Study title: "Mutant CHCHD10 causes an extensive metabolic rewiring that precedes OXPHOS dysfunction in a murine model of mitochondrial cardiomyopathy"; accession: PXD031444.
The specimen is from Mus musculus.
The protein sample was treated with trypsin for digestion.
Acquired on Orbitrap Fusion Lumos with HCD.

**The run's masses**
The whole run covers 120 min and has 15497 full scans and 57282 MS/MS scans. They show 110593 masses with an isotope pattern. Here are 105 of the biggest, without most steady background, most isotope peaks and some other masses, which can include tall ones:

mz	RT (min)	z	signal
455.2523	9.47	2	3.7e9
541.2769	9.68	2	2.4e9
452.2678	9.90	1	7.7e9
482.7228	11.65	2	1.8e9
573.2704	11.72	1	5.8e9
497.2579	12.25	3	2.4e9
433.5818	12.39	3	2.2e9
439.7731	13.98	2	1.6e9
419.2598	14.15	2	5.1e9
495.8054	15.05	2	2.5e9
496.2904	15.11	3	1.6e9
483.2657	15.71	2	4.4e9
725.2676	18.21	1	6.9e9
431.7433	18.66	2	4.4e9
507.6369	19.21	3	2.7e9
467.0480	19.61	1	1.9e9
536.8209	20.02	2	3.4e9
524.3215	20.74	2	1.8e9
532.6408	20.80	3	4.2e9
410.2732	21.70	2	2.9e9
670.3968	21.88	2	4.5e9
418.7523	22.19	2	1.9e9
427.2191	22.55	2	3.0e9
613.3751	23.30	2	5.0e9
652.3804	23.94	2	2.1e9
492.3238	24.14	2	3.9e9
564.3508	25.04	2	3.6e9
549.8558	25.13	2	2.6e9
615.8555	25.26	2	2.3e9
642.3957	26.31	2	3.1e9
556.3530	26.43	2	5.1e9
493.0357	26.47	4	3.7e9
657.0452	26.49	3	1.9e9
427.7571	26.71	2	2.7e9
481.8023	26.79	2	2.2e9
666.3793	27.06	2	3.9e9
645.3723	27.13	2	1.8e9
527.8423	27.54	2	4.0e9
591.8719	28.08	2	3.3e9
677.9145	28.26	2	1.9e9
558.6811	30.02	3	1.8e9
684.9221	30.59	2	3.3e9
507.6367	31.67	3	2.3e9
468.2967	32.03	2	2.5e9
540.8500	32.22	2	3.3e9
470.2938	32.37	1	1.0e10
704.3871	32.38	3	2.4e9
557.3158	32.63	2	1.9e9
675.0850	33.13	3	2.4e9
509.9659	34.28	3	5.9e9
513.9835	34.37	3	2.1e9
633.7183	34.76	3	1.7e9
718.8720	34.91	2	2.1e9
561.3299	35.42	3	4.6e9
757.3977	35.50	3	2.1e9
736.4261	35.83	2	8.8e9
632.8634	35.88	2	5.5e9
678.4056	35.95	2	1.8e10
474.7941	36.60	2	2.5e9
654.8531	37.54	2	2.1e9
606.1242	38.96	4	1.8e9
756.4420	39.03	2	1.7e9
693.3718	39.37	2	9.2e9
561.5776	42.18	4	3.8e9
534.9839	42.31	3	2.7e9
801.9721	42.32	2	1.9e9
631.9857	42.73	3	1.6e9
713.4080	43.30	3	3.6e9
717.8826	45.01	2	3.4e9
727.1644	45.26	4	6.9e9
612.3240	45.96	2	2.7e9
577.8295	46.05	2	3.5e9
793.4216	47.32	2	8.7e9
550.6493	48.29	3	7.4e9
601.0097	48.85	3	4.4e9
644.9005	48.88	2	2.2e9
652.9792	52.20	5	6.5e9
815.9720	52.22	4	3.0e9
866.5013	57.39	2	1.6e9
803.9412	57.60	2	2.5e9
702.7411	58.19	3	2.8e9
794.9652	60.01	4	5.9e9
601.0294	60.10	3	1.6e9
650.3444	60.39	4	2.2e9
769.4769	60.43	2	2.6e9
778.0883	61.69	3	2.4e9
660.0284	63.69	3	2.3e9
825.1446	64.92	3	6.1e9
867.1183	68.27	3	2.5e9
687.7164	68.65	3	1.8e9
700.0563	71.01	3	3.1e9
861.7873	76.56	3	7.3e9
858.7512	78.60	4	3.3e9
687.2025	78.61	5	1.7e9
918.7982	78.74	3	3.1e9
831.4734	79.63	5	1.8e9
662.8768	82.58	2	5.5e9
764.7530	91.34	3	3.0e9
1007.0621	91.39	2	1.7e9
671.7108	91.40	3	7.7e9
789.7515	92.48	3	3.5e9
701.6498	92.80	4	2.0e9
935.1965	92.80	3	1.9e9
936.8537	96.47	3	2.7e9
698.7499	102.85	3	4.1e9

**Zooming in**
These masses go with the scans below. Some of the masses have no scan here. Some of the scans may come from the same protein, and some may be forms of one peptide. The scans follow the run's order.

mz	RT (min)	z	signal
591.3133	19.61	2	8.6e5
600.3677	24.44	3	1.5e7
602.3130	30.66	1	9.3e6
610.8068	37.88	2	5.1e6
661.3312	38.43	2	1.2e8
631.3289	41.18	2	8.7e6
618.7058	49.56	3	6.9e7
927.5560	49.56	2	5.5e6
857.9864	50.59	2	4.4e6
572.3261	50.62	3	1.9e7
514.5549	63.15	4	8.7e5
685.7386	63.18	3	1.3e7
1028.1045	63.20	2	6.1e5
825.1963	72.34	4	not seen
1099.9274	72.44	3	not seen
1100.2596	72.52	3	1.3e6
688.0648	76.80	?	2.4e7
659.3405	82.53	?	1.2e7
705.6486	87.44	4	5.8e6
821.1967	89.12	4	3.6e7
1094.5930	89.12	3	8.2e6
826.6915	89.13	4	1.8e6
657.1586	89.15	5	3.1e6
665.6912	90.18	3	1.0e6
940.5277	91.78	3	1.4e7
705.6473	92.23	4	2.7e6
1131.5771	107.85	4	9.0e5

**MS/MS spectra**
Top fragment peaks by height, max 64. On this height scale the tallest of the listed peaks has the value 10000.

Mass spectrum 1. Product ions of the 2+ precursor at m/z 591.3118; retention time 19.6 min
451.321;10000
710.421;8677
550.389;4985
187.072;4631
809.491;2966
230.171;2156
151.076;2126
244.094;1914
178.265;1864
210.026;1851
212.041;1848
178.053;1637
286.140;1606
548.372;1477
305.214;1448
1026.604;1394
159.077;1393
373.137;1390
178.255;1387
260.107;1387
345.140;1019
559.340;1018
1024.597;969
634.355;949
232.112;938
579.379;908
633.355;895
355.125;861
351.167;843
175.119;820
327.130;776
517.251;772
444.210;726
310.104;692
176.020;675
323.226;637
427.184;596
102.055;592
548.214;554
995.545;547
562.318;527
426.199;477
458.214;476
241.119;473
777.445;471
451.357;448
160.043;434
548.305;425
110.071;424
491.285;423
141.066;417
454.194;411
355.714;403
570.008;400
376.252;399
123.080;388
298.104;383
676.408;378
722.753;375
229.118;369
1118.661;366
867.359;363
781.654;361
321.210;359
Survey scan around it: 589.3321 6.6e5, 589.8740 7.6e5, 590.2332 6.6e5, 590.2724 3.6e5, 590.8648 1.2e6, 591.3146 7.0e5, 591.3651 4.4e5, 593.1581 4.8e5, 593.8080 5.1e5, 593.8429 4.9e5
Fragment ions:
* 451.321 = y1 +K(+304.21)
* 550.389 = y2 +V
* 710.421 = y3 +C(+57.02)
* 809.491 = y4 +V
* 995.545 = y6 +GE
* 187.072 = b2 +GE
* 244.094 = b3 +G
* 373.137 = b4 +E
* 355.125 = b4-H2O
* 454.194 = b5-H2O
* 159.077 = a2
* 345.140 = a4
* 229.118 = int. EV
* 232.112 = int. VC(+57.02)-CO
* 260.107 = int. VC(+57.02)
* 286.140 = int. GEV
* 102.055 = Imm-E
* 305.214 = whole tag
Likeliest peptide: GEGEVC(+57.02)VK(+304.21)
Confidence: high
Alternative assignments: -
From: Long-chain-fatty-acid--CoA ligase 1 (Acsl1, P41216)

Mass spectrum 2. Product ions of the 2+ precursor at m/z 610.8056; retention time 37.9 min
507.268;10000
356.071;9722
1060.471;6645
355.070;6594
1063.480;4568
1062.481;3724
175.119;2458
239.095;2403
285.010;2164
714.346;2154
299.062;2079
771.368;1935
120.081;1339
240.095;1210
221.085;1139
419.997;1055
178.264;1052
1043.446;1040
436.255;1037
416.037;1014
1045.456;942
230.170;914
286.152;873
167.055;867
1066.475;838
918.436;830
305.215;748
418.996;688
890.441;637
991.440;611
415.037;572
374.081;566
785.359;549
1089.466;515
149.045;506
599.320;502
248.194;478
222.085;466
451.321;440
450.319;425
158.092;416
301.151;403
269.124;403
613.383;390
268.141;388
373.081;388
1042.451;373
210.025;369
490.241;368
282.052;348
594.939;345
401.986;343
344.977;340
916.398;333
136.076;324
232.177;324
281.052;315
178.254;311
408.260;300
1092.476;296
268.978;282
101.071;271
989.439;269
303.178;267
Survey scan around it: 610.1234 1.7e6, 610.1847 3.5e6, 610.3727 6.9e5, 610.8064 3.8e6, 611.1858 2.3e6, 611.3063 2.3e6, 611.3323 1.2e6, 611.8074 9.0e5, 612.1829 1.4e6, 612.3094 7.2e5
Fragment ions:
* 175.119 = y1 +R
* 303.178 = y2 +Q
* 507.268 = y4 +GF
* 785.359 = y6 +YD
* 436.255 = b1 +(+304.21)-M
* 599.320 = b2 +Y
* 714.346 = b3 +D
* 771.368 = b4 +G
* 918.436 = b5 +F
* 158.092 = y1-NH3
* 286.152 = y2-NH3
* 490.241 = y4-NH3
* 408.260 = a1
* 890.441 = a5
* 101.071 = Imm-Q
* 120.081 = Imm-F
* 136.076 = Imm-Y
* 305.215 = whole tag
Likeliest peptide: (+304.21)-MYDGFQR
Confidence: high
Alternative assignments: -
From: Long-chain-fatty-acid--CoA ligase 1 (Acsl1, P41216)

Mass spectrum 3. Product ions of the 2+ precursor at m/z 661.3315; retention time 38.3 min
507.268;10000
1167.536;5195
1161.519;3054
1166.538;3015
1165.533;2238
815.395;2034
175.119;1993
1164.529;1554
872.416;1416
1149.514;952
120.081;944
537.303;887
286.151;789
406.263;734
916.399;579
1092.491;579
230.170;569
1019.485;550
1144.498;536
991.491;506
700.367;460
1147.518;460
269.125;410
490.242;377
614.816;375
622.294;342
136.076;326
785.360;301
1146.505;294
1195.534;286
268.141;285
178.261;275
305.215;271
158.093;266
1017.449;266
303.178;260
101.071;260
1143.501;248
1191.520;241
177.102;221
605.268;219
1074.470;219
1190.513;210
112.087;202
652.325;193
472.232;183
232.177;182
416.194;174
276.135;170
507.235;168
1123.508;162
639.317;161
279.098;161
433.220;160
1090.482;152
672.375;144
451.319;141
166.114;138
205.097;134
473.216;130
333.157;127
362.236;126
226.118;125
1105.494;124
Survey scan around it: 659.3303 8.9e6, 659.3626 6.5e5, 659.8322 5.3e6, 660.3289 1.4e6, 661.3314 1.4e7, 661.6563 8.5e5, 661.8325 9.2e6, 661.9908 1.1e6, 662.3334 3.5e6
Compared with scan 2, this peptide measures about 101.05 Da heavier. Shared peaks include that scan's y1, y2, y4 and y6. Shifted by that mass: that scan's b1 to 537.303 (b2 here), b2 to 700.367 (b3 here), b3 to 815.395 (b4 here), b4 to 872.416 (b5 here), b5 to 1019.485 (b6 here).
Fragment ions:
* 175.119 = y1 +R
* 303.178 = y2 +Q
* 507.268 = y4 +GF
* 622.294 = y5 +D
* 785.360 = y6 +Y
* 916.399 = y7 +M
* 406.263 = b1 +(+304.21)-T
* 537.303 = b2 +M
* 700.367 = b3 +Y
* 815.395 = b4 +D
* 872.416 = b5 +G
* 1019.485 = b6 +F
* 158.093 = y1-NH3
* 286.151 = y2-NH3
* 433.220 = y3-NH3
* 490.242 = y4-NH3
* 605.268 = y5-NH3
* 672.375 = a3
* 991.491 = a6
* 652.325 = parent-H2O^2
* 177.102 = int. GF-CO
* 205.097 = int. GF
* 276.135 = int. FQ
* 279.098 = int. YD
* 333.157 = int. GFQ
* 101.071 = Imm-Q
* 112.087 = Imm-R-NH3
* 120.081 = Imm-F
* 136.076 = Imm-Y
* 305.215 = whole tag
Likeliest peptide: (+304.21)-TMYDGFQR
Confidence: high
Alternative assignments: -
From: Long-chain-fatty-acid--CoA ligase 1 (Acsl1, P41216)

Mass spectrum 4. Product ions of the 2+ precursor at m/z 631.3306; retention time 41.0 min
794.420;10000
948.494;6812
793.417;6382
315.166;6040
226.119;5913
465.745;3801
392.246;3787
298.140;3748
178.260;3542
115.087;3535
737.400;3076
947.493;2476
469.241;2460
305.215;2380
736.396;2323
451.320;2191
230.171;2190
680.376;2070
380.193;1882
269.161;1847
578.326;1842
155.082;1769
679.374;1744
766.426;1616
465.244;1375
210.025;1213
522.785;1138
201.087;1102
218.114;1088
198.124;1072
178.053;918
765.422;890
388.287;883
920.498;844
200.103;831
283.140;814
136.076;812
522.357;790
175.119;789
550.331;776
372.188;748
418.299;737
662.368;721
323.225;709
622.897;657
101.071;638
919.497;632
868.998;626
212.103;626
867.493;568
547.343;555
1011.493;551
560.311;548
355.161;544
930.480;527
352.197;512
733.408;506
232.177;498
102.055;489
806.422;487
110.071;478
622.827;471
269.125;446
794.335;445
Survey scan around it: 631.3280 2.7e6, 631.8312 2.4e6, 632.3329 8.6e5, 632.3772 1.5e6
Fragment ions:
* 218.114 = y2 +QA
* 315.166 = y3 +P
* 372.188 = y4 +G
* 469.241 = y5 +P
* 392.246 = b1 +(+304.21)-S
* 578.326 = b2 +W
* 679.374 = b3 +T
* 736.396 = b4 +G
* 793.417 = b5 +G
* 947.493 = b7 +PG
* 200.103 = y2-H2O
* 201.087 = y2-NH3
* 298.140 = y3-NH3
* 355.161 = y4-NH3
* 560.311 = b2-H2O
* 550.331 = a2
* 765.422 = a5
* 919.497 = a7
* 212.103 = int. GGP
* 269.125 = int. GGPG
* 283.140 = int. GPQ
* 380.193 = int. PGPQ
* 101.071 = Imm-Q
* 305.215 = whole tag
Likeliest peptide: (+304.21)-SWTGGPGPQA
Confidence: high
Alternative assignments: -
From: Gene model 561, (NCBI) (Smim26, Q3V460)

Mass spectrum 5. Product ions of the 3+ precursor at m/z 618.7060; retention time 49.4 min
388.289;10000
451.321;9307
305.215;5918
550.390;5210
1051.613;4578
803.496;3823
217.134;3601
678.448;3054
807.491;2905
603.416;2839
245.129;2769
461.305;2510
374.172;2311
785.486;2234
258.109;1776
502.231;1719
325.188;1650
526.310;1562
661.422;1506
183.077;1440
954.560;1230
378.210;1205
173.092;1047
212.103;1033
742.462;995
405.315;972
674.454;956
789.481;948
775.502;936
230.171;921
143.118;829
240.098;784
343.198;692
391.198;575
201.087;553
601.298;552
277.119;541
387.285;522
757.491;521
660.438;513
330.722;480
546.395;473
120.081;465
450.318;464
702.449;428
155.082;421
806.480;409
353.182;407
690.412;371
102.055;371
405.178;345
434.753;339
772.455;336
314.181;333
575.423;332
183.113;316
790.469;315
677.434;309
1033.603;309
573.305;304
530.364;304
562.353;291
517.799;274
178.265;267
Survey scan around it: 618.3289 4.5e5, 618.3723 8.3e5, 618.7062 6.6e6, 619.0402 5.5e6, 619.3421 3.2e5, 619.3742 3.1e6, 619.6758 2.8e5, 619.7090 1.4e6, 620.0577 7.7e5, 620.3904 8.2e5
Fragment ions:
* 451.321 = y1 +K(+304.21)
* 550.390 = y2 +V
* 678.448 = y3 +Q
* 807.491 = y4 +E
* 954.560 = y5 +F
* 1051.613 = y6 +P
* 526.310 = y6^2
* 742.462 = y7^2 +K(+304.21)
* 201.087 = b2 +EA
* 258.109 = b3 +G
* 803.496 = b5 +LK(+304.21)
* 660.438 = y3-H2O
* 661.422 = y3-NH3
* 789.481 = y4-H2O
* 790.469 = y4-NH3
* 1033.603 = y6-H2O
* 517.799 = y6-NH3^2
* 183.077 = b2-H2O
* 240.098 = b3-H2O
* 353.182 = b4-H2O
* 785.486 = b5-H2O
* 102.055 = a1
* 173.092 = a2
* 775.502 = a5
* 217.134 = int. PF-CO
* 245.129 = int. PF
* 277.119 = int. FE
* 374.172 = int. PFE
* 405.178 = int. FEQ
* 502.231 = int. PFEQ
* 530.364 = int. K(+304.21)P
* 546.395 = int. LK(+304.21)
* 601.298 = int. PFEQV
* 603.416 = int. GLK(+304.21)
* 674.454 = int. AGLK(+304.21)
* 677.434 = int. K(+304.21)PF
* 806.480 = int. K(+304.21)PFE
* 120.081 = Imm-F
* 305.215 = whole tag
Likeliest peptide: EAGLK(+304.21)PFEQVK(+304.21)
Confidence: high
Alternative assignments: -
From: Long-chain-fatty-acid--CoA ligase 1 (Acsl1, P41216)

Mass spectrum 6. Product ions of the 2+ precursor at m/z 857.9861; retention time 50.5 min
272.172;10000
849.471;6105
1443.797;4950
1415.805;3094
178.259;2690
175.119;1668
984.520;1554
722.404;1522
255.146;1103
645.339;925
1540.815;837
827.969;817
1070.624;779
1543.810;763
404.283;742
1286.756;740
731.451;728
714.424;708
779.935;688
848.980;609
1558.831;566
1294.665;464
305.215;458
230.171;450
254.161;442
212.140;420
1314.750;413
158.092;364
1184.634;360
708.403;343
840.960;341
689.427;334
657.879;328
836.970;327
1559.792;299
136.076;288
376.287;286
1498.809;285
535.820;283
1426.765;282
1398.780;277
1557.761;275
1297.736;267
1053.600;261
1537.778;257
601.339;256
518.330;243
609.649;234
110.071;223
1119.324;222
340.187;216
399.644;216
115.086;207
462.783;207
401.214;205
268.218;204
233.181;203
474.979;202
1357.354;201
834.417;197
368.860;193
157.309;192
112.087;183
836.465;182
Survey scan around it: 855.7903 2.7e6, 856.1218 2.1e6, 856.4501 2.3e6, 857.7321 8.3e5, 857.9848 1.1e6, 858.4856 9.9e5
Fragment ions:
* 175.119 = y1 +R
* 272.172 = y2 +P
* 401.214 = y3 +E
* 645.339 = y5 +MI
* 984.520 = y8 +PLE
* 404.283 = b1 +(+304.21)-V
* 518.330 = b2 +N
* 731.451 = b4 +GR
* 1070.624 = b7 +PLE
* 535.820 = b7^2
* 601.339 = b8^2 +M
* 1314.750 = b9 +I
* 657.879 = b9^2
* 1443.797 = b10 +E
* 722.404 = b10^2
* 158.092 = y1-NH3
* 254.161 = y2-H2O
* 255.146 = y2-NH3
* 1294.665 = y11-NH3
* 714.424 = b4-NH3
* 462.783 = b6-NH3^2
* 1053.600 = b7-NH3
* 1184.634 = b8-NH3
* 1297.736 = b9-NH3
* 1426.765 = b10-NH3
* 376.287 = a1
* 1286.756 = a9
* 1415.805 = a10
* 848.980 = parent-H2O^2
* 849.471 = parent-NH3^2
* 340.187 = int. PLE
* 112.087 = Imm-R-NH3
* 305.215 = whole tag
Likeliest peptide: (+304.21)-VNGRPLEMIEPR
Confidence: high
Alternative assignments: -
From: Small ribosomal subunit protein uS9 (Rps16, P14131)

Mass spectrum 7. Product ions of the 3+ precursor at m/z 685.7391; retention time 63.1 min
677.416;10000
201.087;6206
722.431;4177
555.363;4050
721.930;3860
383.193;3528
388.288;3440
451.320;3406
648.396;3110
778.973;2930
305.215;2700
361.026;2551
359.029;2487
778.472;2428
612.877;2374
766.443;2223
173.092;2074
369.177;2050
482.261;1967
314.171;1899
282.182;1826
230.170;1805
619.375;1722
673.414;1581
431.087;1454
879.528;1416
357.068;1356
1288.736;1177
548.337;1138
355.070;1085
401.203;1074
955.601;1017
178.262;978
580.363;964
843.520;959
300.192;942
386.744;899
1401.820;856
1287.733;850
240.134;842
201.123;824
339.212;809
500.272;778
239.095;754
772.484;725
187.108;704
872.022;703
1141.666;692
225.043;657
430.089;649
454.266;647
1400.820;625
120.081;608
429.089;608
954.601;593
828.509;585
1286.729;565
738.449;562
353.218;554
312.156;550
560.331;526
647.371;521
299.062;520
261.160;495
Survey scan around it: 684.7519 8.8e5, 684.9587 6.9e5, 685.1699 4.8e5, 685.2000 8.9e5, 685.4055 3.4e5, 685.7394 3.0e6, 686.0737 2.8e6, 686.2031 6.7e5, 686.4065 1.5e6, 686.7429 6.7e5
Fragment ions:
* 451.320 = y1 +K(+304.21)
* 580.363 = y2 +E
* 677.416 = y3 +P
* 339.212 = y3^2
* 555.363 = y4^2 +K(+304.21)
* 612.877 = y5^2 +D
* 648.396 = y6^2 +A
* 721.930 = y7^2 +F
* 778.472 = y8^2 +I
* 201.087 = b2 +AE
* 314.171 = b3 +L
* 401.203 = b4 +S
* 500.272 = b5 +V
* 383.193 = b4-H2O
* 482.261 = b5-H2O
* 173.092 = a2
* 187.108 = int. SV
* 201.123 = int. LS
* 261.160 = int. IF
* 282.182 = int. LSV-H2O
* 300.192 = int. LSV
* 548.337 = int. DK(+304.21)
* 619.375 = int. ADK(+304.21)
* 766.443 = int. FADK(+304.21)
* 120.081 = Imm-F
* 305.215 = whole tag
* 722.431 = y7^2 isotope
* 778.973 = y8^2 isotope
Likeliest peptide: AELSVIFADK(+304.21)PEK(+304.21)
Confidence: high
Alternative assignments: -
From: Long-chain-fatty-acid--CoA ligase 1 (Acsl1, P41216)

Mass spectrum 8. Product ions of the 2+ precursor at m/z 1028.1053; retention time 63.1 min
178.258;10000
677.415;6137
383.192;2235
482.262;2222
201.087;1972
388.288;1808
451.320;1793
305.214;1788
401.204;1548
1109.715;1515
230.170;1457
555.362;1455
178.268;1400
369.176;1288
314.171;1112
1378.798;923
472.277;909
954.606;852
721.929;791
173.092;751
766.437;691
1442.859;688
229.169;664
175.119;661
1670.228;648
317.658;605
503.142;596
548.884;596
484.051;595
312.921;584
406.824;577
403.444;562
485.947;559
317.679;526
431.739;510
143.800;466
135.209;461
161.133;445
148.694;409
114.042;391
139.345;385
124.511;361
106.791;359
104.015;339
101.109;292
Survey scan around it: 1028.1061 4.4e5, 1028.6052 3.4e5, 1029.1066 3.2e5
The same neutral mass as scan 7, at another charge and at about the same time. Recurring here: that scan's b2, b3, b4, y1, y3 and y7^2.
Fragment ions:
* 451.320 = y1 +K(+304.21)
* 677.415 = y3 +PE
* 1109.715 = y4 +K(+304.21)
* 1442.859 = y7 +FAD
* 721.929 = y7^2
* 201.087 = b2 +AE
* 314.171 = b3 +L
* 401.204 = b4 +S
* 1378.798 = b10
* 383.192 = b4-H2O
* 482.262 = b5-H2O
* 173.092 = a2
* 766.437 = int. FADK(+304.21)
* 305.214 = whole tag
Likeliest peptide: AELSVIFADK(+304.21)PEK(+304.21)
Confidence: high
Alternative assignments: -
From: Long-chain-fatty-acid--CoA ligase 1 (Acsl1, P41216)

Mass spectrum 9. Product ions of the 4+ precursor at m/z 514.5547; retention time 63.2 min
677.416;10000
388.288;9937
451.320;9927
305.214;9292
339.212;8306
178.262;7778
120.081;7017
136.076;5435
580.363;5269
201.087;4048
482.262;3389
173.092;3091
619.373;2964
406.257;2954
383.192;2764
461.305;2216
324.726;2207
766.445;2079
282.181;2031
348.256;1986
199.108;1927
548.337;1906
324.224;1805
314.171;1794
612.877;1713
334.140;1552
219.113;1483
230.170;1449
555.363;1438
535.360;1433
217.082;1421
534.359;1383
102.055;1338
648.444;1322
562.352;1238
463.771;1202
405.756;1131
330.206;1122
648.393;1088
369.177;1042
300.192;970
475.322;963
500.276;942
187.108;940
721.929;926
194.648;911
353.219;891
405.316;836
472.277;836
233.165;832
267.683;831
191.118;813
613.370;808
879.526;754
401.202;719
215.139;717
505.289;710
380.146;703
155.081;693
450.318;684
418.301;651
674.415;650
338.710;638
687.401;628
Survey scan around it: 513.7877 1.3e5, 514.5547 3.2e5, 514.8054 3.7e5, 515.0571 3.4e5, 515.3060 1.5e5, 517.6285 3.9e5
The same neutral mass as scan 7, in a different charge state and at about the same time. Shared peaks include that scan's y1, y2, y3, y3^2, y4^2, y5^2, y6^2 and y7^2.
Fragment ions:
* 451.320 = y1 +K(+304.21)
* 580.363 = y2 +E
* 677.416 = y3 +P
* 339.212 = y3^2
* 555.363 = y4^2 +K(+304.21)
* 612.877 = y5^2 +D
* 648.393 = y6^2 +A
* 721.929 = y7^2 +F
* 201.087 = b2 +AE
* 314.171 = b3 +L
* 401.202 = b4 +S
* 500.276 = b5 +V
* 562.352 = y2-H2O
* 330.206 = y3-H2O^2
* 383.192 = b4-H2O
* 482.262 = b5-H2O
* 173.092 = a2
* 472.277 = a5
* 187.108 = int. SV
* 191.118 = int. FA-CO
* 219.113 = int. FA
* 282.181 = int. LSV-H2O
* 300.192 = int. LSV
* 334.140 = int. FAD
* 548.337 = int. DK(+304.21)
* 619.373 = int. ADK(+304.21)
* 766.445 = int. FADK(+304.21)
* 102.055 = Imm-E
* 120.081 = Imm-F
* 305.214 = whole tag
Likeliest peptide: AELSVIFADK(+304.21)PEK(+304.21)
Confidence: high
Alternative assignments: -
From: Long-chain-fatty-acid--CoA ligase 1 (Acsl1, P41216)

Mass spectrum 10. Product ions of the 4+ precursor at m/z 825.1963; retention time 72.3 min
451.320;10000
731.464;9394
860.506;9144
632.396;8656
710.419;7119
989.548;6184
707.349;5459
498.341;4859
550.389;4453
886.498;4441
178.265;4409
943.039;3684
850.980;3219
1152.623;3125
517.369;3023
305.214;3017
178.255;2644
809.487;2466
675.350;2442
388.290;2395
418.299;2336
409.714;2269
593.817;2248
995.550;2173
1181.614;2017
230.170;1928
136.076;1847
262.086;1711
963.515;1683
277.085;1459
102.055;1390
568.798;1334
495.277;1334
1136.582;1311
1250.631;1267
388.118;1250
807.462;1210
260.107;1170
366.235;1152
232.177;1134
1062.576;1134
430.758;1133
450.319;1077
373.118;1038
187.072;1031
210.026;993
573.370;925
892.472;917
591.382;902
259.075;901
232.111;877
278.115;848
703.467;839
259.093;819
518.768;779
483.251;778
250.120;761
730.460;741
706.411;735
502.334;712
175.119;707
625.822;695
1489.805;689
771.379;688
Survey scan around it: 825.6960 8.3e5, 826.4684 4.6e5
Relative to scan 1, this peptide measures about 2116.15 Da heavier. Recurring here: that scan's y1, y2, y3, y4 and y6.
Fragment ions:
* 451.320 = y1 +K(+304.21)
* 550.389 = y2 +V
* 710.419 = y3 +C(+57.02)
* 809.487 = y4 +V
* 995.550 = y6 +GE
* 1181.614 = y8 +GE
* 807.462 = y9^2 +K(+304.21)
* 850.980 = y10^2 +S
* 886.498 = y11^2 +A
* 943.039 = y12^2 +L
* 418.299 = b1 +(+304.21)-L
* 517.369 = b2 +V
* 632.396 = b3 +D
* 731.464 = b4 +V
* 860.506 = b5 +E
* 989.548 = b6 +E
* 1136.582 = b7 +M(+15.99)
* 1250.631 = b8 +N
* 703.467 = a4
* 187.072 = int. GE
* 232.111 = int. VC(+57.02)-CO
* 250.120 = int. NY-CO
* 259.075 = int. EM(+15.99)-H2O
* 259.093 = int. EE
* 260.107 = int. VC(+57.02)
* 262.086 = int. M(+15.99)N
* 277.085 = int. EM(+15.99)
* 278.115 = int. NY
* 573.370 = int. ASK(+304.21)-H2O
* 591.382 = int. ASK(+304.21)
* 706.411 = int. SK(+304.21)GE
* 102.055 = Imm-E
* 136.076 = Imm-Y
* 305.214 = whole tag
Likeliest peptide: (+304.21)-LVDVEEM(+15.99)NYLASK(+304.21)GEGEVC(+57.02)VK(+304.21)
Confidence: high
Alternative assignments: -
From: Long-chain-fatty-acid--CoA ligase 1 (Acsl1, P41216)

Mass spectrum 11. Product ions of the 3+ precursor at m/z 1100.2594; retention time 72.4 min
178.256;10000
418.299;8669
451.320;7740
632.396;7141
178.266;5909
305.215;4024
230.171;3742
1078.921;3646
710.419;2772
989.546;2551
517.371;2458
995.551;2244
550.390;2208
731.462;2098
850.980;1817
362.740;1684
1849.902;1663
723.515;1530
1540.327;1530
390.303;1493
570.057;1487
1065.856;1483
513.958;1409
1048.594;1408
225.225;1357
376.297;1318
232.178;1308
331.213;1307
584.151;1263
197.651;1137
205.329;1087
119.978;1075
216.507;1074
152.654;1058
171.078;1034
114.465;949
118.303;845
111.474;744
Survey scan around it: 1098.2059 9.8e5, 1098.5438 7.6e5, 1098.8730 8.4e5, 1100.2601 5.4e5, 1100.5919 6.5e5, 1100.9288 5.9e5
Fragment ions:
* 451.320 = y1 +K(+304.21)
* 550.390 = y2 +V
* 710.419 = y3 +C(+57.02)
* 995.551 = y6 +GEV
* 850.980 = y10^2
* 418.299 = b1 +(+304.21)-L
* 517.371 = b2 +V
* 632.396 = b3 +D
* 731.462 = b4 +V
* 989.546 = b6 +EE
* 390.303 = a1
* 305.215 = whole tag
Likeliest peptide: (+304.21)-LVDVEEM(+15.99)NYLASK(+304.21)GEGEVC(+57.02)VK(+304.21) selected as M+1
Confidence: high
Alternative assignments: -
From: Long-chain-fatty-acid--CoA ligase 1 (Acsl1, P41216)

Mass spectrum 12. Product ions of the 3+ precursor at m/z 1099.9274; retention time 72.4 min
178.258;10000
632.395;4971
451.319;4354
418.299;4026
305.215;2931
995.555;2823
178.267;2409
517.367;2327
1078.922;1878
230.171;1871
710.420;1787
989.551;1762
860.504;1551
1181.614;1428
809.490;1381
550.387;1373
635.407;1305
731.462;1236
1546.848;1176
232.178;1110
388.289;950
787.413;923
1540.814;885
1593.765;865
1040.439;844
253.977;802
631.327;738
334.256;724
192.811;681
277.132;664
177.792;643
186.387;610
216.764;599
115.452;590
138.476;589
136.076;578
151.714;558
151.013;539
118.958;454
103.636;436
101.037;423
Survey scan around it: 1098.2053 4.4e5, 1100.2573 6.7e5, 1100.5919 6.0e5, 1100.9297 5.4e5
Same neutral mass as scan 10, in a different charge state and at about the same time. Shared peaks include scan 10's b5, b6, y1, y2, y3, y4, y6 and y8.
Fragment ions:
* 451.319 = y1 +K(+304.21)
* 550.387 = y2 +V
* 710.420 = y3 +C(+57.02)
* 809.490 = y4 +V
* 995.555 = y6 +GE
* 1181.614 = y8 +GE
* 418.299 = b1 +(+304.21)-L
* 517.367 = b2 +V
* 632.395 = b3 +D
* 731.462 = b4 +V
* 860.504 = b5 +E
* 989.551 = b6 +E
* 136.076 = Imm-Y
* 305.215 = whole tag
Likeliest peptide: (+304.21)-LVDVEEM(+15.99)NYLASK(+304.21)GEGEVC(+57.02)VK(+304.21)
Confidence: high
Alternative assignments: -
From: Long-chain-fatty-acid--CoA ligase 1 (Acsl1, P41216)

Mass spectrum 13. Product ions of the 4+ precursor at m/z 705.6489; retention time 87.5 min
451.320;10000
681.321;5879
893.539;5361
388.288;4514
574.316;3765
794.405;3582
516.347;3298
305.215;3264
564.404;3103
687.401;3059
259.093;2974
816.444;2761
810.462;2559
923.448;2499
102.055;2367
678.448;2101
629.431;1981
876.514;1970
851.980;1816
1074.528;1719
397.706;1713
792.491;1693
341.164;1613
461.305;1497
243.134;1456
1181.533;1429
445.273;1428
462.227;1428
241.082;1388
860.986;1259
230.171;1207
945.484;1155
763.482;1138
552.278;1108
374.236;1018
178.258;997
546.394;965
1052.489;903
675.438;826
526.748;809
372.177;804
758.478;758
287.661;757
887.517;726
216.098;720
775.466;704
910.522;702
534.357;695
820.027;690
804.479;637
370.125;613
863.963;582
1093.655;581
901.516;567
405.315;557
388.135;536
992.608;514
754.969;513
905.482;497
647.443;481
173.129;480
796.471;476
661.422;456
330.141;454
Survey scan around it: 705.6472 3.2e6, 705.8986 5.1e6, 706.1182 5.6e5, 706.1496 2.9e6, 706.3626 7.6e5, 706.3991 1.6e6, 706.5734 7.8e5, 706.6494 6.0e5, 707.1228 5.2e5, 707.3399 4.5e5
Fragment ions:
* 451.320 = y1 +K(+304.21)
* 564.404 = y2 +L
* 678.448 = y3 +N
* 792.491 = y4 +N
* 893.539 = y5 +T
* 992.608 = y6 +V
* 1093.655 = y7 +T
* 763.482 = y8^2 +K(+304.21)
* 820.027 = y9^2 +L
* 552.278 = b2 +(+304.21)-C(+57.02)S
* 681.321 = b3 +E
* 794.405 = b4 +L
* 923.448 = b5 +E
* 1052.489 = b6 +E
* 1181.533 = b7 +E
* 863.963 = b9^2 +LK(+304.21)
* 546.394 = y2-H2O
* 661.422 = y3-NH3
* 775.466 = y4-NH3
* 876.514 = y5-NH3
* 754.969 = y8-NH3^2
* 905.482 = b10-H2O^2
* 216.098 = int. TN
* 241.082 = int. EE-H2O
* 243.134 = int. EL
* 259.093 = int. EE
* 330.141 = int. TNN
* 370.125 = int. EEE-H2O
* 372.177 = int. ELE
* 388.135 = int. EEE
* 516.347 = int. K(+304.21)T-H2O
* 534.357 = int. K(+304.21)T
* 629.431 = int. LK(+304.21)T-H2O
* 647.443 = int. LK(+304.21)T
* 675.438 = int. ELK(+304.21)
* 804.479 = int. EELK(+304.21)
* 102.055 = Imm-E
* 305.215 = whole tag
Likeliest peptide: (+304.21)-C(+57.02)SELEEELK(+304.21)TVTNNLK(+304.21)
Confidence: medium
Alternative assignments: -

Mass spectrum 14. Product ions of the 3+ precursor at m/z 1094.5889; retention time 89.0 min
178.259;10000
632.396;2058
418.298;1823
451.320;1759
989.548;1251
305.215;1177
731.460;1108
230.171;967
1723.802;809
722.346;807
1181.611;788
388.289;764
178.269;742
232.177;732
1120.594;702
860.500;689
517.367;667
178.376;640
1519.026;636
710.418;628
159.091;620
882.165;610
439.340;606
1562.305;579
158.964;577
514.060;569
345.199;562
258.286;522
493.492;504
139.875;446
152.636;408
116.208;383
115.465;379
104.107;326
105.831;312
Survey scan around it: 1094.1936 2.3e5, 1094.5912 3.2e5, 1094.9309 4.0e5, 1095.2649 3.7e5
Relative to scan 10, the neutral mass is about 16.01 Da lighter. The peaks in common include that scan's b2, b3, b4, b5, b6, y1, y3 and y8. Shifted by that mass: scan 10's b7 to 1120.594.
Fragment ions:
* 451.320 = y1 +K(+304.21)
* 710.418 = y3 +C(+57.02)V
* 1181.611 = y8
* 418.298 = b1 +(+304.21)-L
* 517.367 = b2 +V
* 632.396 = b3 +D
* 731.460 = b4 +V
* 860.500 = b5 +E
* 989.548 = b6 +E
* 1120.594 = b7 +M
* 305.215 = whole tag
Likeliest peptide: (+304.21)-LVDVEEMNYLASK(+304.21)GEGEVC(+57.02)VK(+304.21)
Confidence: high
Alternative assignments: -
From: Long-chain-fatty-acid--CoA ligase 1 (Acsl1, P41216)

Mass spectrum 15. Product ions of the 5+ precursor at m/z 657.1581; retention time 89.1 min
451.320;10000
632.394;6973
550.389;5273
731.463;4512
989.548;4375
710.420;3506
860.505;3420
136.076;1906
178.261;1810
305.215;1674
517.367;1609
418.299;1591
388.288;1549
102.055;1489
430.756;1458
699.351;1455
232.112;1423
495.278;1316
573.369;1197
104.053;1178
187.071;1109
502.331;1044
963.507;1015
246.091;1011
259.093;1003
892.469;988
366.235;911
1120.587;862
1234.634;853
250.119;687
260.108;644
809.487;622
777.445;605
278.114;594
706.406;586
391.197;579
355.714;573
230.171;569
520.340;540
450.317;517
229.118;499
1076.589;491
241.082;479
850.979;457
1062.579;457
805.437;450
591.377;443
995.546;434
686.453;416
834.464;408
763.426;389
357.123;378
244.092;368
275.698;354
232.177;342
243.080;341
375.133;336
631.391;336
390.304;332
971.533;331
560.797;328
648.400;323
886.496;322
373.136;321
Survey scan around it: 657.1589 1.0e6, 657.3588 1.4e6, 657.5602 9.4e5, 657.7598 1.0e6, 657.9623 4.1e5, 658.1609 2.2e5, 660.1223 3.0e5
The same neutral mass as scan 14, in a different charge state and at about the same time. Recurring here: scan 14's b2, b3, b4, b5, b6, b7, y1 and y3.
Fragment ions:
* 451.320 = y1 +K(+304.21)
* 550.389 = y2 +V
* 275.698 = y2^2
* 710.420 = y3 +C(+57.02)
* 355.714 = y3^2
* 809.487 = y4 +V
* 995.546 = y6 +GE
* 850.979 = y10^2
* 886.496 = y11^2 +A
* 418.299 = b1 +(+304.21)-L
* 517.367 = b2 +V
* 632.394 = b3 +D
* 731.463 = b4 +V
* 860.505 = b5 +E
* 989.548 = b6 +E
* 1120.587 = b7 +M
* 1234.634 = b8 +N
* 971.533 = b6-H2O
* 390.304 = a1
* 187.071 = int. GE
* 229.118 = int. VE
* 232.112 = int. VC(+57.02)-CO
* 241.082 = int. EE-H2O
* 244.092 = int. GEG
* 246.091 = int. MN
* 250.119 = int. NY-CO
* 259.093 = int. EE
* 260.108 = int. VC(+57.02)
* 278.114 = int. NY
* 357.123 = int. EMN-H2O
* 373.136 = int. GEGE
* 375.133 = int. EMN
* 391.197 = int. NYL
* 502.331 = int. SK(+304.21)-H2O
* 520.340 = int. SK(+304.21)
* 573.369 = int. ASK(+304.21)-H2O
* 591.377 = int. ASK(+304.21)
* 648.400 = int. ASK(+304.21)G
* 706.406 = int. SK(+304.21)GE
* 102.055 = Imm-E
* 104.053 = Imm-M
* 136.076 = Imm-Y
* 305.215 = whole tag
Likeliest peptide: (+304.21)-LVDVEEMNYLASK(+304.21)GEGEVC(+57.02)VK(+304.21)
Confidence: high
Alternative assignments: -
From: Long-chain-fatty-acid--CoA ligase 1 (Acsl1, P41216)

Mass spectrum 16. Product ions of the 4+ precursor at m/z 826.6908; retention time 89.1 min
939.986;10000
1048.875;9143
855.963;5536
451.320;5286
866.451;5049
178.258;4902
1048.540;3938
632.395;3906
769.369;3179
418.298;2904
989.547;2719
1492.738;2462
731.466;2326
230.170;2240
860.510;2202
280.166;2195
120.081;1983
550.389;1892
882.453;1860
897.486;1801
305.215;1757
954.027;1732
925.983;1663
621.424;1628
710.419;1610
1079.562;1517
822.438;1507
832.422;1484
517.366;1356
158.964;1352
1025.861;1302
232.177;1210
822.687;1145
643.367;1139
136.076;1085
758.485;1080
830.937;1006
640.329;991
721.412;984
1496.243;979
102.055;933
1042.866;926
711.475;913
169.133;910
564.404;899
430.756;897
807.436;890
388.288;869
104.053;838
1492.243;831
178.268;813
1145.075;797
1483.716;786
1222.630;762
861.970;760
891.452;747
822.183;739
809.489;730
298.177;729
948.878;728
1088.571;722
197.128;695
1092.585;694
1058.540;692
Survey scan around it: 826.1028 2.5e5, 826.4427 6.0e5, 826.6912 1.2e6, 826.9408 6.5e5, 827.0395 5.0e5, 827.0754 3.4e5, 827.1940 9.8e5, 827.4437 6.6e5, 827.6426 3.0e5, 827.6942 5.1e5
Against scan 15, this peptide measures about 21.98 Da heavier. Shared peaks include that scan's b3, b4, b5, b6, y1, y2, y3 and y4. Moved by the same mass, divided by the ion's charge: scan 15's y10^2 to 861.970, y11^2 to 897.486.
Fragment ions:
* 451.320 = y1 +K(+304.21)
* 550.389 = y2 +V
* 710.419 = y3 +C(+57.02)
* 809.489 = y4 +V
* 861.970 = y10^2
* 897.486 = y11^2 +A
* 954.027 = y12^2 +L
* 1092.585 = y14^2 +NY
* 1222.630 = y16^2 +EM
* 891.452 = y18^3 +VE
* 418.298 = b1 +(+304.21)-L
* 517.366 = b2 +V
* 632.395 = b3 +D
* 731.466 = b4 +V
* 860.510 = b5 +E
* 989.547 = b6 +E
* 822.183 = parent-H2O^4
* 822.438 = parent-NH3^4
* 102.055 = Imm-E
* 104.053 = Imm-M
* 136.076 = Imm-Y
* 305.215 = whole tag
* 822.687 = parent-NH3^4 isotope
Likeliest peptide: (+304.21)-LVDVEEMNYLASK(+304.21)GEGEVC(+57.02)VK(+304.21) + a sodium ion in place of a proton (+21.982 Da) (site open)
Confidence: fairly high
Alternative assignments: -
From: Long-chain-fatty-acid--CoA ligase 1 (Acsl1, P41216)

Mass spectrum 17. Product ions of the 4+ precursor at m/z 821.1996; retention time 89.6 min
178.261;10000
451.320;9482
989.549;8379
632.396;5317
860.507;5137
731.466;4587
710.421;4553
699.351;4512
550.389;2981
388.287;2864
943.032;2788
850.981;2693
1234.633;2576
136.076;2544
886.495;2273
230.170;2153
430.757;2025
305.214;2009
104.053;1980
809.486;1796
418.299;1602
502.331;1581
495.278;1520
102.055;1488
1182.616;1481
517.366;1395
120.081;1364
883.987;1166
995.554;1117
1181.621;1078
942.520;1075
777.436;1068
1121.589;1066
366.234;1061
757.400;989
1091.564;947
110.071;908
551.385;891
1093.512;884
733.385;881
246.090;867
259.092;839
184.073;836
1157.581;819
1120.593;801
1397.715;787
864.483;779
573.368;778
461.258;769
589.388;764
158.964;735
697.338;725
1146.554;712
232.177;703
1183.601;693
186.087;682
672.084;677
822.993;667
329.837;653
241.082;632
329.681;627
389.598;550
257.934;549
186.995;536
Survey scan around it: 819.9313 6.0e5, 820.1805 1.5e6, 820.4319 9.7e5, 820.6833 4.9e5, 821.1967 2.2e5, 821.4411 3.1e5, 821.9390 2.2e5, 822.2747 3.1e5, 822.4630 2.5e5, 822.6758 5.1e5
The same neutral mass as scan 15, at another charge. Shared peaks include scan 15's b8, y1, y2, y3, y4, y6, y10^2 and y11^2.
Fragment ions:
* 451.320 = y1 +K(+304.21)
* 550.389 = y2 +V
* 710.421 = y3 +C(+57.02)
* 809.486 = y4 +V
* 995.554 = y6 +GE
* 1181.621 = y8 +GE
* 850.981 = y10^2 +SK(+304.21)
* 886.495 = y11^2 +A
* 418.299 = b1 +(+304.21)-L
* 517.366 = b2 +V
* 632.396 = b3 +D
* 731.466 = b4 +V
* 860.507 = b5 +E
* 989.549 = b6 +E
* 1120.593 = b7 +M
* 1234.633 = b8 +N
* 461.258 = y5-NH3^2
* 241.082 = int. EE-H2O
* 246.090 = int. MN
* 259.092 = int. EE
* 102.055 = Imm-E
* 104.053 = Imm-M
* 136.076 = Imm-Y
* 305.214 = whole tag
* 1121.589 = b7 isotope
* 1182.616 = y8 isotope
Likeliest peptide: (+304.21)-LVDVEEMNYLASK(+304.21)GEGEVC(+57.02)VK(+304.21)
Confidence: high
Alternative assignments: -
From: Long-chain-fatty-acid--CoA ligase 1 (Acsl1, P41216)

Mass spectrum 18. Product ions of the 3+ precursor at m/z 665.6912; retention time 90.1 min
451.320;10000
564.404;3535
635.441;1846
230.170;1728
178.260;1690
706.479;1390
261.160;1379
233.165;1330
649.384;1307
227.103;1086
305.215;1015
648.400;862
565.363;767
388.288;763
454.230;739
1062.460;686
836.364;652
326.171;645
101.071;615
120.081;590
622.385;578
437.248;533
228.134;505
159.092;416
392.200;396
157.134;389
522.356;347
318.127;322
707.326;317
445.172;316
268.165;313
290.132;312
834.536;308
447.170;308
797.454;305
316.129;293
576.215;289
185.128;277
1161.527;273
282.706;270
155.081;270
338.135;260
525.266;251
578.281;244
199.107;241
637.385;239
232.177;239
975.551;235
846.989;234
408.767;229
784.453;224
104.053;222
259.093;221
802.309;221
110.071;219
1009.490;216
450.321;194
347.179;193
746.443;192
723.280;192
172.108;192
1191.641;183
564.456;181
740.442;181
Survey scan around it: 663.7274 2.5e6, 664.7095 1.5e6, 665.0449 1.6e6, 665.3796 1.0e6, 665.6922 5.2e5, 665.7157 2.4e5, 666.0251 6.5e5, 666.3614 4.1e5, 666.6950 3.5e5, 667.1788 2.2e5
Fragment ions:
* 451.320 = y1 +K(+304.21)
* 564.404 = y2 +L
* 282.706 = y2^2
* 635.441 = y3 +A
* 706.479 = y4 +A
* 834.536 = y5 +Q
* 261.160 = b2 +LF
* 392.200 = b3 +M
* 578.281 = b4 +W
* 707.326 = b5 +E
* 836.364 = b6 +E
* 1062.460 = b8 +PE
* 1161.527 = b9 +V
* 233.165 = a2
* 157.134 = int. AL-CO
* 185.128 = int. AL
* 199.107 = int. EP-CO
* 227.103 = int. EP
* 228.134 = int. VQ
* 259.093 = int. EE
* 290.132 = int. MW-CO
* 316.129 = int. WE
* 318.127 = int. MW
* 326.171 = int. PEV
* 445.172 = int. WEE
* 447.170 = int. MWE
* 454.230 = int. PEVQ
* 525.266 = int. PEVQA
* 576.215 = int. MWEE
* 101.071 = Imm-Q
* 104.053 = Imm-M
* 120.081 = Imm-F
* 159.092 = Imm-W
* 305.215 = whole tag
Likeliest peptide: LFMWEEPEVQAALK(+304.21)
Confidence: high
Alternative assignments: -
From: C->U-editing enzyme APOBEC-2 (Apobec2, Q9WV35)

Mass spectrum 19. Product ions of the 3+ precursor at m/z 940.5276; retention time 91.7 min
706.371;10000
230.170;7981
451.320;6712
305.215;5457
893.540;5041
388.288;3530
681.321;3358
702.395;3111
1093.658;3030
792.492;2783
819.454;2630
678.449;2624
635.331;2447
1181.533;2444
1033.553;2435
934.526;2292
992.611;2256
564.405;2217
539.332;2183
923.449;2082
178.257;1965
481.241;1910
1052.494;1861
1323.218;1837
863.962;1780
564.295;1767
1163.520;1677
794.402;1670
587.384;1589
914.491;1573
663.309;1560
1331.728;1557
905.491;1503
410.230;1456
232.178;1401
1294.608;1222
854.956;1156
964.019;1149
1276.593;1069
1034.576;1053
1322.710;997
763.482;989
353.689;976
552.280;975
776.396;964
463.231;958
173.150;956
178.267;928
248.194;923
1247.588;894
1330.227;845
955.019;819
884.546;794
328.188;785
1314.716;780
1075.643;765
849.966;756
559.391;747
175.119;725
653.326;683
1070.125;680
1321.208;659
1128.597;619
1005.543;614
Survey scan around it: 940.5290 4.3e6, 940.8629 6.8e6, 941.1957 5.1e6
Fragment ions:
* 451.320 = y1 +K(+304.21)
* 564.405 = y2 +L
* 678.449 = y3 +N
* 792.492 = y4 +N
* 893.540 = y5 +T
* 992.611 = y6 +V
* 1093.658 = y7 +T
* 763.482 = y8^2 +K(+304.21)
* 884.546 = y10^2 +EL
* 1070.125 = y13^2 +LEE
* 552.280 = b2 +(+304.21)-C(+57.02)S
* 681.321 = b3 +E
* 794.402 = b4 +L
* 923.449 = b5 +E
* 1052.494 = b6 +E
* 1181.533 = b7 +E
* 1294.608 = b8 +L
* 863.962 = b9^2 +K(+304.21)
* 914.491 = b10^2 +T
* 964.019 = b11^2 +V
* 1128.597 = b14^2 +TNN
* 1075.643 = y7-H2O
* 663.309 = b3-H2O
* 776.396 = b4-H2O
* 1163.520 = b7-H2O
* 854.956 = b9-H2O^2
* 905.491 = b10-H2O^2
* 955.019 = b11-H2O^2
* 1005.543 = b12-H2O^2
* 653.326 = a3
* 934.526 = parent-H2O^3
* 305.215 = whole tag
Likeliest peptide: (+304.21)-C(+57.02)SELEEELK(+304.21)TVTNNLK(+304.21)
Confidence: medium
Alternative assignments: -

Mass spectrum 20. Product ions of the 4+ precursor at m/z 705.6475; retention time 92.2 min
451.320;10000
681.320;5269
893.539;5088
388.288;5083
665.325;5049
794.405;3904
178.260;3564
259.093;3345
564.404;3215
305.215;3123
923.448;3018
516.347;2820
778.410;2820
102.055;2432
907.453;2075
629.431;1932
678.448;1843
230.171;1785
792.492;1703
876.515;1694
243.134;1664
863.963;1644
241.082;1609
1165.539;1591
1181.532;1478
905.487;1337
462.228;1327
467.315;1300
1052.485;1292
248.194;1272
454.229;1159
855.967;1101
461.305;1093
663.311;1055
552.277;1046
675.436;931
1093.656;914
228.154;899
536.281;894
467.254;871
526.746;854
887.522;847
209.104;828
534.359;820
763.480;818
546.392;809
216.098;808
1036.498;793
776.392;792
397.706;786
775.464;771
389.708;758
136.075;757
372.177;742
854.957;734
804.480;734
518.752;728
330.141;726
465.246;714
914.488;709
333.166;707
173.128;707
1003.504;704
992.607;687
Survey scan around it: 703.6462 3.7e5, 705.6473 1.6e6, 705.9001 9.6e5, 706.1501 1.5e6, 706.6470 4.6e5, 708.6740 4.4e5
Fragment ions:
* 451.320 = y1 +K(+304.21)
* 564.404 = y2 +L
* 678.448 = y3 +N
* 792.492 = y4 +N
* 893.539 = y5 +T
* 992.607 = y6 +V
* 1093.656 = y7 +T
* 763.480 = y8^2 +K(+304.21)
* 465.246 = b1 +(+304.21)-C(+57.02)
* 552.277 = b2 +S
* 681.320 = b3 +E
* 794.405 = b4 +L
* 923.448 = b5 +E
* 1052.485 = b6 +E
* 1181.532 = b7 +E
* 863.963 = b9^2 +LK(+304.21)
* 914.488 = b10^2 +T
* 546.392 = y2-H2O
* 775.464 = y4-NH3
* 876.515 = y5-NH3
* 663.311 = b3-H2O
* 776.392 = b4-H2O
* 854.957 = b9-H2O^2
* 905.487 = b10-H2O^2
* 216.098 = int. TN
* 241.082 = int. EE-H2O
* 243.134 = int. EL
* 259.093 = int. EE
* 330.141 = int. TNN
* 372.177 = int. ELE
* 516.347 = int. K(+304.21)T-H2O
* 534.359 = int. K(+304.21)T
* 675.436 = int. ELK(+304.21)
* 804.480 = int. EELK(+304.21)
* 102.055 = Imm-E
* 305.215 = whole tag
Likeliest peptide: (+304.21)-C(+57.02)SELEEELK(+304.21)TVTNNLK(+304.21)
Confidence: medium
Alternative assignments: -

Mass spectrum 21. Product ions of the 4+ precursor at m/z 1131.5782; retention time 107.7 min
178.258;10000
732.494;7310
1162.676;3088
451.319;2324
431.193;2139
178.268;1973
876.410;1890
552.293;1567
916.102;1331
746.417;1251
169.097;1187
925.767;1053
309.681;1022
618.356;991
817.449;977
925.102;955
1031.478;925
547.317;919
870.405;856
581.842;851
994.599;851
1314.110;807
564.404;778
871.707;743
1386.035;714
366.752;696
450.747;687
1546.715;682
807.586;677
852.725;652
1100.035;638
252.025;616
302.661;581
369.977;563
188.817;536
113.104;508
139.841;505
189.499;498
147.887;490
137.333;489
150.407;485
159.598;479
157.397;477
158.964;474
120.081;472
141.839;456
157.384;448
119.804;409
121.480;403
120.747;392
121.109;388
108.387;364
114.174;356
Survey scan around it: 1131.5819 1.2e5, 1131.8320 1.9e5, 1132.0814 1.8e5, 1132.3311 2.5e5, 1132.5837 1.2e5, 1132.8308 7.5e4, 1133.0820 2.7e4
Fragment ions:
* 451.319 = y1 +K(+304.21)
* 564.404 = y2 +L
* 732.494 = y4 +PA
* 366.752 = y4^2
* 994.599 = y6 +FD
* 1162.676 = y8 +PA
* 581.842 = y8^2
* 547.317 = b3 +(+304.21)-GGQ
* 618.356 = b4 +A
* 746.417 = b5 +Q
* 817.449 = b6 +A
* 925.102 = b24^3
* 431.193 = int. PAFD
* 120.081 = Imm-F
Likeliest peptide: (+304.21)-GGQAQATQGYLEDEHAGAHAEEAFFNTILPAFDPALK(+304.21)
Confidence: fairly high
Alternative assignments: -
From: C->U-editing enzyme APOBEC-2 (Apobec2, Q9WV35)

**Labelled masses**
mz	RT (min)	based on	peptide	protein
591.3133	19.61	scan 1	GEGEVC(+57.02)VK(+304.21)	Acsl1
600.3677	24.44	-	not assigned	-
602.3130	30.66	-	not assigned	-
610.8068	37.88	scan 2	(+304.21)-MYDGFQR	Acsl1
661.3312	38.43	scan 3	(+304.21)-TMYDGFQR	Acsl1
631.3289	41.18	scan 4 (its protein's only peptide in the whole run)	(+304.21)-SWTGGPGPQA	Smim26 (rests on one peptide)
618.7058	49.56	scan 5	EAGLK(+304.21)PFEQVK(+304.21)	Acsl1
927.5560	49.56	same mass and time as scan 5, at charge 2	EAGLK(+304.21)PFEQVK(+304.21)	Acsl1
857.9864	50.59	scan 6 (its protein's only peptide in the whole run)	(+304.21)-VNGRPLEMIEPR	Rps16 (rests on one peptide)
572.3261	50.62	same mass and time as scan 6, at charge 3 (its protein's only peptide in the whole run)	(+304.21)-VNGRPLEMIEPR	Rps16 (rests on one peptide)
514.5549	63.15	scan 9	AELSVIFADK(+304.21)PEK(+304.21)	Acsl1
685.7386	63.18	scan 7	AELSVIFADK(+304.21)PEK(+304.21)	Acsl1
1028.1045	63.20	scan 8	AELSVIFADK(+304.21)PEK(+304.21)	Acsl1
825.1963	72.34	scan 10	(+304.21)-LVDVEEM(+15.99)NYLASK(+304.21)GEGEVC(+57.02)VK(+304.21)	Acsl1
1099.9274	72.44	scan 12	(+304.21)-LVDVEEM(+15.99)NYLASK(+304.21)GEGEVC(+57.02)VK(+304.21)	Acsl1
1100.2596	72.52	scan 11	(+304.21)-LVDVEEM(+15.99)NYLASK(+304.21)GEGEVC(+57.02)VK(+304.21) selected as M+1	Acsl1
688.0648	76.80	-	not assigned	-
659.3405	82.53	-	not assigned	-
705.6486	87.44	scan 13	(+304.21)-C(+57.02)SELEEELK(+304.21)TVTNNLK(+304.21) (uncertain)	-
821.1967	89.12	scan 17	(+304.21)-LVDVEEMNYLASK(+304.21)GEGEVC(+57.02)VK(+304.21)	Acsl1
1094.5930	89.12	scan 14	(+304.21)-LVDVEEMNYLASK(+304.21)GEGEVC(+57.02)VK(+304.21)	Acsl1
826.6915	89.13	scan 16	(+304.21)-LVDVEEMNYLASK(+304.21)GEGEVC(+57.02)VK(+304.21) with a sodium ion in place of a proton (+21.982 Da) (unlocalised)	Acsl1
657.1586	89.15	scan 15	(+304.21)-LVDVEEMNYLASK(+304.21)GEGEVC(+57.02)VK(+304.21)	Acsl1
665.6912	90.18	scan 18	LFMWEEPEVQAALK(+304.21)	Apobec2
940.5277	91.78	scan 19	(+304.21)-C(+57.02)SELEEELK(+304.21)TVTNNLK(+304.21) (uncertain)	-
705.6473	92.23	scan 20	(+304.21)-C(+57.02)SELEEELK(+304.21)TVTNNLK(+304.21) (uncertain)	-
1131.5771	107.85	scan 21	(+304.21)-GGQAQATQGYLEDEHAGAHAEEAFFNTILPAFDPALK(+304.21)	Apobec2

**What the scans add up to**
- Scans 1, 2, 3, 5, 7, 8, 9, 10, 11, 12, 14, 15, 16 and 17: 6 peptides of Long-chain-fatty-acid--CoA ligase 1 (Acsl1, P41216). These scans cover residues 92-99, 194-206, 492-512 and 645-655 of its 699 residues.
- Scans 18 and 21: 2 peptides of C->U-editing enzyme APOBEC-2 (Apobec2, Q9WV35). These scans cover residues 80-116 and 154-167 of its 224 residues.